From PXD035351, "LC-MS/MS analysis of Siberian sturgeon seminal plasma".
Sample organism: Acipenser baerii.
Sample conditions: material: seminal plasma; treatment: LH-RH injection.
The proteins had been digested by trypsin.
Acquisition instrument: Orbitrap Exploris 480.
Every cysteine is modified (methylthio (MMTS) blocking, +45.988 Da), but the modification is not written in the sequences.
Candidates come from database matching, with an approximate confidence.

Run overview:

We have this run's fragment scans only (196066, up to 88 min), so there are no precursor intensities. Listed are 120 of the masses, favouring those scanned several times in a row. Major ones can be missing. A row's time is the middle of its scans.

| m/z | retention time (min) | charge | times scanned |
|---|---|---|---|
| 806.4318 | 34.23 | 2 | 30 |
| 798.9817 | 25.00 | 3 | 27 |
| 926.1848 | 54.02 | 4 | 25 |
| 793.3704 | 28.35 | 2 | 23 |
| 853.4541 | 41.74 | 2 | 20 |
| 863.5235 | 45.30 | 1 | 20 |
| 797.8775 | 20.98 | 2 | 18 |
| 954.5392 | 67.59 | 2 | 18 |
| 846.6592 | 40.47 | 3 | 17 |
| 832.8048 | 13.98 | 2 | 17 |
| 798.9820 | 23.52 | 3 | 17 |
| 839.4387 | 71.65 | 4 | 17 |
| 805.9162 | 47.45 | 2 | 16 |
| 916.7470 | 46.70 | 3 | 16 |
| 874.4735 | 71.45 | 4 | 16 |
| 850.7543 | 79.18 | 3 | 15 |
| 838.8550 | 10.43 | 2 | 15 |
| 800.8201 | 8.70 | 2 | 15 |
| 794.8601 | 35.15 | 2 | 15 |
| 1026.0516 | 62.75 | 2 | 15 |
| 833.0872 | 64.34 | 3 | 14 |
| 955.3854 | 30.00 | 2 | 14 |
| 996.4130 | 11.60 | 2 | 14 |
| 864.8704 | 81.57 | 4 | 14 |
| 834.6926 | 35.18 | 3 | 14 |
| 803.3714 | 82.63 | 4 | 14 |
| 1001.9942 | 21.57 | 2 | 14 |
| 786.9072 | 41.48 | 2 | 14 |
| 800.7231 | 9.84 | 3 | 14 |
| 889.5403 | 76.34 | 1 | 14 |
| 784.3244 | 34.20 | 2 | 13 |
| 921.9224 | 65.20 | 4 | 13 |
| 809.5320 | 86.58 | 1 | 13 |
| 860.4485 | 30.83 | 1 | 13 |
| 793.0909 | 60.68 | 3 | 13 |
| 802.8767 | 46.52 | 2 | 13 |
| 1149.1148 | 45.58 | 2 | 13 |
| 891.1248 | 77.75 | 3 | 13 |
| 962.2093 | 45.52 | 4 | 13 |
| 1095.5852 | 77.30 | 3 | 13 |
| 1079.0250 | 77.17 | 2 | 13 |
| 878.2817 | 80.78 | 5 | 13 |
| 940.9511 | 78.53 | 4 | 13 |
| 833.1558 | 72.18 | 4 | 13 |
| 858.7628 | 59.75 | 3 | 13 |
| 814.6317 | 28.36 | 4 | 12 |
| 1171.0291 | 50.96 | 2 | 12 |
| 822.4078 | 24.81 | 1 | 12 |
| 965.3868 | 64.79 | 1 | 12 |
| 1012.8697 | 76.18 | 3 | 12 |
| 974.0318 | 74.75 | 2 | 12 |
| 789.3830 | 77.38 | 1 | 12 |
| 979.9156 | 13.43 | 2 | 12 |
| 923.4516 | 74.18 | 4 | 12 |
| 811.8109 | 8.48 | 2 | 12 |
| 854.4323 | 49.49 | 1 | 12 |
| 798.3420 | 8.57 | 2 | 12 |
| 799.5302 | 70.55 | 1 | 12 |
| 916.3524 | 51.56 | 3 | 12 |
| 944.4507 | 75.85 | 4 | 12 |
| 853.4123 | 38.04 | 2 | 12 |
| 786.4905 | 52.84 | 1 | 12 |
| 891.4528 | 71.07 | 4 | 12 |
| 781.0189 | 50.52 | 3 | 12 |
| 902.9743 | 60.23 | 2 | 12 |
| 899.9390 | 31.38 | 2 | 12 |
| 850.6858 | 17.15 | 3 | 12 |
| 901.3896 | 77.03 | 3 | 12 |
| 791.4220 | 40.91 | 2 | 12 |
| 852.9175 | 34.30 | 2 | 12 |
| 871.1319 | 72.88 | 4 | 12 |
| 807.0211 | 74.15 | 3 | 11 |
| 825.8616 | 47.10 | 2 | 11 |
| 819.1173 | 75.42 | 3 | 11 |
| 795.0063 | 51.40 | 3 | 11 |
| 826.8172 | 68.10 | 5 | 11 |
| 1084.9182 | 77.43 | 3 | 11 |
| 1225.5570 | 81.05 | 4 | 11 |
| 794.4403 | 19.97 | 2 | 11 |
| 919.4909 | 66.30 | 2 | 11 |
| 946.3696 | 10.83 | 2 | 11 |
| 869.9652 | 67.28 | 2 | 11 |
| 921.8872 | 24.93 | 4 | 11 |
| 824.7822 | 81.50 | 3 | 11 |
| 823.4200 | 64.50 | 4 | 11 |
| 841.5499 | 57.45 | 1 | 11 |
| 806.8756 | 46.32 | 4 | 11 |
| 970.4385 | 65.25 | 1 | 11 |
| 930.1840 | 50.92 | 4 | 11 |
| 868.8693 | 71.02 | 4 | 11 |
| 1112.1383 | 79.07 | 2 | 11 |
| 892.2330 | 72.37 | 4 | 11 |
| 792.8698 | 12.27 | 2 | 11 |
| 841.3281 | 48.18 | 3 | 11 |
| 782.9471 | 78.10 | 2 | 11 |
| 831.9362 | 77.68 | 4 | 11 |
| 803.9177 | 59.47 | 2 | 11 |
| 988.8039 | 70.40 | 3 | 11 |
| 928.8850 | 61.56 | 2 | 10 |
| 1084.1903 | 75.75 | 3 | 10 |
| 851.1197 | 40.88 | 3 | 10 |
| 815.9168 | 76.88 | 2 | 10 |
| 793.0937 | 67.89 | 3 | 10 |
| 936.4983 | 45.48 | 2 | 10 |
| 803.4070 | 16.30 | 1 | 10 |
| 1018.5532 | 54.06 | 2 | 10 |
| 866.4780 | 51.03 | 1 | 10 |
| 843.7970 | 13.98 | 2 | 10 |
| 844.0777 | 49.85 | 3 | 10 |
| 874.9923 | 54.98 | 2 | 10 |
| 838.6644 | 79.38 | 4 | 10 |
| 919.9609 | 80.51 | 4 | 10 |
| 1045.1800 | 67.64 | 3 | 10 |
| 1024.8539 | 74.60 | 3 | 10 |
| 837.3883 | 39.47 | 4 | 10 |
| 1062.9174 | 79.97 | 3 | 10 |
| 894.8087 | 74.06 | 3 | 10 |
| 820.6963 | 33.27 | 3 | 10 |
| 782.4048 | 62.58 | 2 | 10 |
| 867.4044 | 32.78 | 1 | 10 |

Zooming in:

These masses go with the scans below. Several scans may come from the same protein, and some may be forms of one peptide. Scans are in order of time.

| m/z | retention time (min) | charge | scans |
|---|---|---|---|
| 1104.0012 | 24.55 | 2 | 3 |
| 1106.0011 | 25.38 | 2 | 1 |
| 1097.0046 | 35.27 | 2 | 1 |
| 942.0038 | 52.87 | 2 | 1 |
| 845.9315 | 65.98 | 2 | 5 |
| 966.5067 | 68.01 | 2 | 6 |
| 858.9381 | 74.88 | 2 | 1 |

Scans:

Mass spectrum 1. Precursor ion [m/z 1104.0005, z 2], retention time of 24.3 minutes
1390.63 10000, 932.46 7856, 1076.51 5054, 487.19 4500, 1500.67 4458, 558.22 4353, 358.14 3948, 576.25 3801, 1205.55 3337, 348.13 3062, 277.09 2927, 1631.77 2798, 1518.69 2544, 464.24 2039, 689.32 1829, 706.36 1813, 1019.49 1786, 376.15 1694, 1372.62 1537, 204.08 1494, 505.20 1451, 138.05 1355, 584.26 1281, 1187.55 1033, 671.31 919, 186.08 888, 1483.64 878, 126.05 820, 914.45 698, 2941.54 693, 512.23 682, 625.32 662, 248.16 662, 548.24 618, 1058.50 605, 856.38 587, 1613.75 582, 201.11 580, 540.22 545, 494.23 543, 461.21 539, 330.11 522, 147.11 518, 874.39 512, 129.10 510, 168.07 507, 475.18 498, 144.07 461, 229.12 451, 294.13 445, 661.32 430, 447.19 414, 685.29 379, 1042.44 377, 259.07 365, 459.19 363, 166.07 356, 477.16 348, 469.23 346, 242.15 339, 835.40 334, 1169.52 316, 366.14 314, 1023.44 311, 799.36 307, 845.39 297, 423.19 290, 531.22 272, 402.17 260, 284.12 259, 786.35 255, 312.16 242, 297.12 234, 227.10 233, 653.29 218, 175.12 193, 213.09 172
Matched peaks: y1+ 147.11, y2+ 248.16, y4+ 464.24, y6+ 706.36, y7+ 835.40, y8+ 932.46, y9+ 1019.49, y10+ 1076.51, y11+ 1205.55, b4+ 475.18, b8+ 874.39, y1-H2O+ 129.10, y8-H2O+ 914.45, y10-H2O+ 1058.50, y11-H2O+ 1187.55, b8-H2O+ 856.38, b14-H2O+ 1483.64, a4+ 447.19, internal-PEELD 584.26
Sequence: E[Methyl]AMEALQSQEGSPEELDTTK (confidence 65%) or EAME[Methyl]ALQSQEGSPEELDTTK (confidence 20%)
Protein: Riboflavin-binding protein-like (RBP, A0AAD8FQZ3, Acipenser oxyrinchus)

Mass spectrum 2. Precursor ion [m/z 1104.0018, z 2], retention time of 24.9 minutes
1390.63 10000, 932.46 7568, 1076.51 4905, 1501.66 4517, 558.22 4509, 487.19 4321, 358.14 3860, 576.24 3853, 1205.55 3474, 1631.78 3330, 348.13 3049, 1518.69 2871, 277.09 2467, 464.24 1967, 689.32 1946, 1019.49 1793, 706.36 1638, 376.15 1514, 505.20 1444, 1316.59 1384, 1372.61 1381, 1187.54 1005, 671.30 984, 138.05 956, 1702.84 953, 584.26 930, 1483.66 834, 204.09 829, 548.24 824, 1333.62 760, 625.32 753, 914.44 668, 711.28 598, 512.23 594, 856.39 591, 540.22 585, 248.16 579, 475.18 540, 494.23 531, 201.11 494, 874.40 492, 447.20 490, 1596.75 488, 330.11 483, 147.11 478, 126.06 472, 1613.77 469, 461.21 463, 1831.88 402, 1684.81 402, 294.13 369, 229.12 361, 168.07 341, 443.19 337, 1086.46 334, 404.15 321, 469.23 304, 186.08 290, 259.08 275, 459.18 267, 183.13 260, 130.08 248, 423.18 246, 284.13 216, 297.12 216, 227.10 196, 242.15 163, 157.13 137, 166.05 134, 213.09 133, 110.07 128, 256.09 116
Matched peaks: y1+ 147.11, y2+ 248.16, y4+ 464.24, y6+ 706.36, y8+ 932.46, y9+ 1019.49, y10+ 1076.51, y11+ 1205.55, y12+ 1333.62, b4+ 475.18, b8+ 874.40, b13+ 1372.61, y8-H2O+ 914.44, y11-H2O+ 1187.54, y12-NH3+ 1316.59, b8-H2O+ 856.39, internal-PEEL 469.23, internal-PEELD 584.26
Sequence: E[Methyl]AMEALQSQEGSPEELDTTK (confidence 55%) or EAME[Methyl]ALQSQEGSPEELDTTK (confidence 35%)
Protein: Riboflavin-binding protein-like (RBP, A0AAD8FQZ3, Acipenser oxyrinchus)

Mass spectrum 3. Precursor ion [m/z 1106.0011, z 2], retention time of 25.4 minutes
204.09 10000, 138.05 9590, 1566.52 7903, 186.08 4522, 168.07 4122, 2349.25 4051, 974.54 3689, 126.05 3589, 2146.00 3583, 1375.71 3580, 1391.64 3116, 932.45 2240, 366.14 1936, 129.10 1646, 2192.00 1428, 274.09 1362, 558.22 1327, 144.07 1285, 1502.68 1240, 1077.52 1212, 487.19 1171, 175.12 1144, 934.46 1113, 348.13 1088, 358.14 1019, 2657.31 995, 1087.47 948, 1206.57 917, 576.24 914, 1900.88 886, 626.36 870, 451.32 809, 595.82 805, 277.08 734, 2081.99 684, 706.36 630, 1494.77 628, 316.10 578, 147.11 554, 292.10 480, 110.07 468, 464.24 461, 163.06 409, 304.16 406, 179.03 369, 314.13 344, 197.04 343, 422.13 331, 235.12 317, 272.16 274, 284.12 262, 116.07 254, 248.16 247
Matched peaks: y1+ 147.11, y2+ 248.16, y4+ 464.24, y6+ 706.36, y8+ 932.45, b3+ 348.13, y1-H2O+ 129.10, b3-CH4SO+ 284.12
Sequence: EAM[Oxidation]EALQSQEGSPEELDTTK with an M+2 precursor (confidence 30%) or M[Oxidation]EAERDHLQDVYGQMKDK with an M+2 precursor (confidence 5%)
Protein: Riboflavin-binding protein-like (RBP, A0AAD8FQZ3, Acipenser oxyrinchus), if the peptide is right

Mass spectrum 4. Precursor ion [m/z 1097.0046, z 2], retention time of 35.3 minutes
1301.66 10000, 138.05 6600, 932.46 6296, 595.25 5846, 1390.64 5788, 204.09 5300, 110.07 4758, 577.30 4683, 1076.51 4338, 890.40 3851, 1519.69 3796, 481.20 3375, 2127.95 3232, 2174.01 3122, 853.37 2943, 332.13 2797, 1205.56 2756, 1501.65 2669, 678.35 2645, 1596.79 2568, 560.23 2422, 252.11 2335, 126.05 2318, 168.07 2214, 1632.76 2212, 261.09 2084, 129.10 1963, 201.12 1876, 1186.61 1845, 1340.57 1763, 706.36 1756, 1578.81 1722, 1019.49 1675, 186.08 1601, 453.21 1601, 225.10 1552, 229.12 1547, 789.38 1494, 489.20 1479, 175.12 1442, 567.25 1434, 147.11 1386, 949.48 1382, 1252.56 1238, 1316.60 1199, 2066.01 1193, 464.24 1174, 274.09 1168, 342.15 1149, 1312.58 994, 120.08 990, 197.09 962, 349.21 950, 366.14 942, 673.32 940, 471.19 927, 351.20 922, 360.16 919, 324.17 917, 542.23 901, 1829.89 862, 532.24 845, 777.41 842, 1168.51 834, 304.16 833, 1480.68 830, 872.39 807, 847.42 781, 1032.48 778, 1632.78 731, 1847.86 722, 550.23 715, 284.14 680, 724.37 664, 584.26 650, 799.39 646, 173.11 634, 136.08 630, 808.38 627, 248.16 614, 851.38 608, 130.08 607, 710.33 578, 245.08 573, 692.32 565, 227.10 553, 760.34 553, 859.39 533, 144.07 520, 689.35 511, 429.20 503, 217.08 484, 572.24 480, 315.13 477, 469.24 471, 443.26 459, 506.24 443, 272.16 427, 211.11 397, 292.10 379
Matched peaks: y1+ 147.11, y2+ 248.16, y3+ 349.21, y4+ 464.24, y6+ 706.36, y8+ 932.46, y9+ 1019.49, y10+ 1076.51, y11+ 1205.56, y19++ 1032.48, b3+ 332.13, y1-H2O+ 129.10, y12-NH3+ 1316.60, b13-H2O+ 1340.57
Sequence: EAMEALQSQEGSPEELDTTK (confidence 98%)
Protein: Riboflavin-binding protein-like (RBP, A0AAD8FQZ3, Acipenser oxyrinchus)

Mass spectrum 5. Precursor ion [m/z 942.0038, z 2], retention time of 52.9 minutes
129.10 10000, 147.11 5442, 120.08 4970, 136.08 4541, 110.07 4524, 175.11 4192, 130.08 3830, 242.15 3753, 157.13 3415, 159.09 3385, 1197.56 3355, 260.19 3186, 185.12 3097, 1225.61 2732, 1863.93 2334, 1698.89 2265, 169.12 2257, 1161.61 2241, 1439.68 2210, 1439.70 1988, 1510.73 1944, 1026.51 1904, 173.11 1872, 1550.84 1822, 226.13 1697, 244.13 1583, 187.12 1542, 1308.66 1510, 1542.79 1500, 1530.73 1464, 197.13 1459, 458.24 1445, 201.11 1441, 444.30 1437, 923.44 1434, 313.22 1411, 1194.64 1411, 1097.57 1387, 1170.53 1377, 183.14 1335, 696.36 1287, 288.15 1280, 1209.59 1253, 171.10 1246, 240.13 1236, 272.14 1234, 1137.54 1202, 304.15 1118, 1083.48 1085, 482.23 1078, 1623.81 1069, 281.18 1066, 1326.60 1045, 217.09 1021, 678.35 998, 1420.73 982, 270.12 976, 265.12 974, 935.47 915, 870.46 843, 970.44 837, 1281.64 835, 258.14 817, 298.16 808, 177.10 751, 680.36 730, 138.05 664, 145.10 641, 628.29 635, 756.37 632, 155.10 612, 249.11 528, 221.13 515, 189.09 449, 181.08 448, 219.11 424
Matched peaks: y1+ 147.11, y10+ 1194.64, y13+ 1542.79, y15+ 1698.89, b3+ 242.15, b11+ 1197.56, b13+ 1439.68, b14+ 1510.73, b15+ 1623.81, b9-NH3+ 923.44, internal-GVS 244.13, H immonium 110.07, F immonium 120.08
Sequence: AIGVSNFNHEQIEALLK (confidence 99%)
Protein: aldose reductase (AKR1B1, A0AAD8DHP4, Acipenser oxyrinchus)

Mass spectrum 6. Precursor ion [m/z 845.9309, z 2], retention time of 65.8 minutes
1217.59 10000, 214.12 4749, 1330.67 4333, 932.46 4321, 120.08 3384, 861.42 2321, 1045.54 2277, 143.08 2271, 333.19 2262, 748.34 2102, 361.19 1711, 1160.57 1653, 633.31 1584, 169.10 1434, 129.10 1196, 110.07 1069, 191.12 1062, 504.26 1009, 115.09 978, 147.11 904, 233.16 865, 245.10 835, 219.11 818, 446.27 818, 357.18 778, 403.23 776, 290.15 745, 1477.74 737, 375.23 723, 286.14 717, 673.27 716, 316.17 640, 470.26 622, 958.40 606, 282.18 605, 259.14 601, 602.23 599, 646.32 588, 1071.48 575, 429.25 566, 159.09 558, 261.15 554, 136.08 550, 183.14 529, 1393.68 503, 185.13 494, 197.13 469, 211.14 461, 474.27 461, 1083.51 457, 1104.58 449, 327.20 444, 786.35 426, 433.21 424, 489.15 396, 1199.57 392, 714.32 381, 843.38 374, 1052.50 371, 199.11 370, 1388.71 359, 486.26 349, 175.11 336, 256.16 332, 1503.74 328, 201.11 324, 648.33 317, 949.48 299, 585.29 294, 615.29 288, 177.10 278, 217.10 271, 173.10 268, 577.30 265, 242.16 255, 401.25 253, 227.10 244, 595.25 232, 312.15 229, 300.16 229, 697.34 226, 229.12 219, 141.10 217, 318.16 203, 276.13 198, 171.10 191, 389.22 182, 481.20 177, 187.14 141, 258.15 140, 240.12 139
Matched peaks: y1+ 147.11, y3+ 375.23, y4+ 504.26, y5+ 633.31, y6+ 748.34, y7+ 861.42, y8+ 932.46, y9+ 1045.54, y10+ 1160.57, y11+ 1217.59, y12+ 1330.67, y13+ 1477.74, b2+ 143.08, b3+ 214.12, b4+ 361.19, b5+ 474.27, b7+ 646.32, y4-H2O+ 486.26, y5-H2O+ 615.29, y11-H2O+ 1199.57, a2+ 115.09, a4+ 333.19, internal-IA 185.13, internal-AF-CO 191.12, internal-AF 219.11, internal-DI 229.12, internal-LGD 286.14, internal-AAF 290.15, internal-DIA 300.16, internal-AFLG 389.22, internal-AAFL 403.23, internal-FLGD 433.21, internal-DEED 489.15, F immonium 120.08
Sequence: AAAFLGDIALDEEDLK (confidence 99%)
Protein: Metalloendopeptidase (BMP1, A0AAD8CRG4, Acipenser oxyrinchus)

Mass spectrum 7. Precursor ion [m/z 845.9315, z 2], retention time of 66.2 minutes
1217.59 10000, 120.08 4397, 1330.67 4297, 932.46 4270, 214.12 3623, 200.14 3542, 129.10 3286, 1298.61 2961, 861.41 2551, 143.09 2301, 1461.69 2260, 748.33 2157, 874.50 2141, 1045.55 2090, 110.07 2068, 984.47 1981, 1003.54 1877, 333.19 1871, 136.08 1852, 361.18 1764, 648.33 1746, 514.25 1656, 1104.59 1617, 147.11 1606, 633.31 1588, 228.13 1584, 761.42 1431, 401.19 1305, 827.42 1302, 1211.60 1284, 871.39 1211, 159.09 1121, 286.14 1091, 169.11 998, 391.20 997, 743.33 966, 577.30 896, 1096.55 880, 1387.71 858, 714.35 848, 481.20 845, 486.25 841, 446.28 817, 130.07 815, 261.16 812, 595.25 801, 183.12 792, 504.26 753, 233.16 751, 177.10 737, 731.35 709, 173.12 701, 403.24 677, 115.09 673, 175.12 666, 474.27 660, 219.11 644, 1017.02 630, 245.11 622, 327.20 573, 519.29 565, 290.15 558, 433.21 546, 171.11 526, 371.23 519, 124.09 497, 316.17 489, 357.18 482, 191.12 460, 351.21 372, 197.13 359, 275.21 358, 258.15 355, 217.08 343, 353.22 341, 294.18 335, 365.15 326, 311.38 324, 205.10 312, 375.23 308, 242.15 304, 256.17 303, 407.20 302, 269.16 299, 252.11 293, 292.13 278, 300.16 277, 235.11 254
Same precursor as scan 6 and at about the same time. The peaks in common include that scan's y4+, y5+, y6+, y7+, y8+, y9+, y11+ and y12+.
Matched peaks: y1+ 147.11, y3+ 375.23, y4+ 504.26, y5+ 633.31, y6+ 748.33, y7+ 861.41, y8+ 932.46, y9+ 1045.55, y11+ 1217.59, y12+ 1330.67, b3+ 214.12, b4+ 361.18, b5+ 474.27, y1-H2O+ 129.10, y4-H2O+ 486.25, b13-H2O+ 1298.61, a2+ 115.09, a4+ 333.19, a5+ 446.28, internal-LGD 286.14, internal-AAF 290.15, internal-DIA 300.16, internal-GDIA 357.18, internal-AAFL 403.24, internal-FLGD 433.21, F immonium 120.08
Sequence: AAAFLGDIALDEEDLK (confidence 99%)
Protein: Metalloendopeptidase (BMP1, A0AAD8CRG4, Acipenser oxyrinchus)

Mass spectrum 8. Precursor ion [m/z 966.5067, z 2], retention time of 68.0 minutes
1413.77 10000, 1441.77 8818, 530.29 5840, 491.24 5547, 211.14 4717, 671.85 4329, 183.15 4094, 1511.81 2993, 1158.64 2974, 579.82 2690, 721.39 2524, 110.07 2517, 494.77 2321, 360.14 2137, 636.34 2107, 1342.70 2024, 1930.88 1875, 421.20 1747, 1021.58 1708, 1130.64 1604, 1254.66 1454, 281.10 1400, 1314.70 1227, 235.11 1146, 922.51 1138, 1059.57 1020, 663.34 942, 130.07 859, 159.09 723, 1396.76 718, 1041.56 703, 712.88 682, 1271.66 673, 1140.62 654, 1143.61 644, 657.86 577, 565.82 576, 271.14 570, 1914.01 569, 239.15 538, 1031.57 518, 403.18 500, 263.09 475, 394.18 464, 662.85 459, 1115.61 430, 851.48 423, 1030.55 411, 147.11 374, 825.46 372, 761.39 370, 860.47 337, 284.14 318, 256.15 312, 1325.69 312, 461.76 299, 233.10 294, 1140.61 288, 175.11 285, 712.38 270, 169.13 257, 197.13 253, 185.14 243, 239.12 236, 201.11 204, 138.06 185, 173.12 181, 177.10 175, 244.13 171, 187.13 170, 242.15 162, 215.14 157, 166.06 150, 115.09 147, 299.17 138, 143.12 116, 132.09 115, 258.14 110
Matched peaks: y2+ 281.10, y3+ 394.18, y4+ 491.24, y14+ 1511.81, b2+ 284.14, b3+ 421.20, b6+ 761.39, b10+ 1143.61, b11+ 1271.66, b11++ 636.34, b12+ 1342.70, b12++ 671.85, b13+ 1441.77, b13++ 721.39, y2-H2O+ 263.09, b3-H2O+ 403.18, b12-H2O++ 662.85, b12-NH3++ 663.34, b13-H2O++ 712.38, b13-NH3++ 712.88, a2+ 256.15, a10+ 1115.61, a12+ 1314.70, a13+ 1413.77, internal-VP-CO 169.13, internal-PL-CO 183.15, internal-VP 197.13, internal-PL 211.14, internal-IQ 242.15, internal-QAV 299.17, internal-PLC 360.14, H immonium 110.07, W immonium 159.09
Sequence: WPHPSRPTAIQAVPLCL (confidence 99%)
Protein: Riboflavin-binding protein-like (RBP, A0AAD8FQZ3, Acipenser oxyrinchus)

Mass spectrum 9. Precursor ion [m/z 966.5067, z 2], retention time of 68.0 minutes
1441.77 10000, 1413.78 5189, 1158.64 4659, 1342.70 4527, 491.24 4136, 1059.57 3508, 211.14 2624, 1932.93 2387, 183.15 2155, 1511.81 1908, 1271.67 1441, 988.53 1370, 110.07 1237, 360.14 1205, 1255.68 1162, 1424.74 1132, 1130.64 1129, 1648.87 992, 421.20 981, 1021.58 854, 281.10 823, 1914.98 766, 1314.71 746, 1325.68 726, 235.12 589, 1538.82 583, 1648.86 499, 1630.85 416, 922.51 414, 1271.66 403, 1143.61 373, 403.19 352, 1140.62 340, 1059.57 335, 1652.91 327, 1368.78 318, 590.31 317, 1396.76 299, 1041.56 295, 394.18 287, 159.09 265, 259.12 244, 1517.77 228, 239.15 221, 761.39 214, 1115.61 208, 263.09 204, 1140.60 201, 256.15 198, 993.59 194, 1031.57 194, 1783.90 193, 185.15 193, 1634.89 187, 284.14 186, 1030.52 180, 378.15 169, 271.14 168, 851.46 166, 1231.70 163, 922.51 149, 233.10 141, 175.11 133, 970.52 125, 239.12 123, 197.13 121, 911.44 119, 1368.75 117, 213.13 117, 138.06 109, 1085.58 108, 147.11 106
Same precursor as scan 8 and at about the same time. Recurring here: scan 8's b10+, b11+, b12+, b13+, y2+, y3+, y4+ and y14+.
Matched peaks: y2+ 281.10, y3+ 394.18, y4+ 491.24, y5+ 590.31, y14+ 1511.81, y15+ 1648.87, b2+ 284.14, b3+ 421.20, b9+ 1030.52, b10+ 1143.61, b11+ 1271.66, b12+ 1342.70, b13+ 1441.77, b14+ 1538.82, y2-H2O+ 263.09, y15-H2O+ 1630.85, b3-H2O+ 403.19, b12-NH3+ 1325.68, b13-NH3+ 1424.74, b15-NH3+ 1634.89, a2+ 256.15, a10+ 1115.61, a12+ 1314.71, a13+ 1413.78, internal-PL-CO 183.15, internal-VP 197.13, internal-PL 211.14, internal-PLC 360.14, H immonium 110.07, W immonium 159.09
Sequence: WPHPSRPTAIQAVPLCL (confidence 99%)
Protein: Riboflavin-binding protein-like (RBP, A0AAD8FQZ3, Acipenser oxyrinchus)

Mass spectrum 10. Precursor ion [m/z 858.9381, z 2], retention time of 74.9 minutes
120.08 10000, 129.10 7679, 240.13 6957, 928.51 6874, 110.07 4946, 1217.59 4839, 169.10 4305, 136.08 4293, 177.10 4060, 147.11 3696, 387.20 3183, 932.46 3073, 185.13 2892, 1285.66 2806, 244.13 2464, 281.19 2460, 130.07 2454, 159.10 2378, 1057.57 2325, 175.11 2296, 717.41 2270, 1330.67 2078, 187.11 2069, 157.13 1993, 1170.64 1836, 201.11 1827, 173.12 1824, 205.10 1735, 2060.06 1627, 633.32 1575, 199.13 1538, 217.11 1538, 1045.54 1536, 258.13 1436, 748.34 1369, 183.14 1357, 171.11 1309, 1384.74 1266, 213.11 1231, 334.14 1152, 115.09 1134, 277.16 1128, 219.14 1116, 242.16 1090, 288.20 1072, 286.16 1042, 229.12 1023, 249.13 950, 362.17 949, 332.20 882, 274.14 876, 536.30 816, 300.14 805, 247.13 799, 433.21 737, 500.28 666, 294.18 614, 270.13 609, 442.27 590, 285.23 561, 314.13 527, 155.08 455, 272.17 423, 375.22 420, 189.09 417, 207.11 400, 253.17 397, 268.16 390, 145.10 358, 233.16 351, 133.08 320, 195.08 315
Relative to scan 7, the neutral mass is about 26.01 Da heavier. Recurring here: that scan's y3+, y5+, y6+, y8+, y9+, y11+ and y12+. Shifted by that mass: that scan's b3+ to 240.13, b4+ to 387.20, b5+ to 500.28.
Matched peaks: y3+ 375.22, y5+ 633.32, y6+ 748.34, y8+ 932.46, y9+ 1045.54, y11+ 1217.59, y12+ 1330.67, b3+ 240.13, b4+ 387.20, b5+ 500.28, internal-FLGD 433.21, F immonium 120.08
Sequence: [Delta:H(2)C(2)]-AAAFLGDIALDEEDLK (confidence 80%)
Protein: Metalloendopeptidase (BMP1, A0AAD8CRG4, Acipenser oxyrinchus), if the peptide is right

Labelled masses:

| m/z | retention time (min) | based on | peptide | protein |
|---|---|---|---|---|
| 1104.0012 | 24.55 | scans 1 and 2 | E[Methyl]AMEALQSQEGSPEELDTTK (site uncertain) | RBP |
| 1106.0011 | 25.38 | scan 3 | EAM[Oxidation]EALQSQEGSPEELDTTK with an M+2 precursor (only a guess) | RBP, if the peptide is right |
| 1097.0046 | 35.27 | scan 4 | EAMEALQSQEGSPEELDTTK | RBP |
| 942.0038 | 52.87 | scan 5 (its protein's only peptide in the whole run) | AIGVSNFNHEQIEALLK | AKR1B1 (rests on one peptide) |
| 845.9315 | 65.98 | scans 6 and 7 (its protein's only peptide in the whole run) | AAAFLGDIALDEEDLK | BMP1 (rests on one peptide) |
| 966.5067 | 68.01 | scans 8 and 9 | WPHPSRPTAIQAVPLCL | RBP |
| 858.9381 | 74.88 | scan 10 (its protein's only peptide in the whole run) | [Delta:H(2)C(2)]-AAAFLGDIALDEEDLK (uncertain) | BMP1, if the peptide is right (rests on one peptide) |

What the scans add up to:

- Scans 1, 2, 4, 8 and 9: 2 peptides of Riboflavin-binding protein-like (RBP, A0AAD8FQZ3, Acipenser oxyrinchus). These scans cover residues 101-117 and 193-212 of its 255 residues. Scan 3 may belong here too.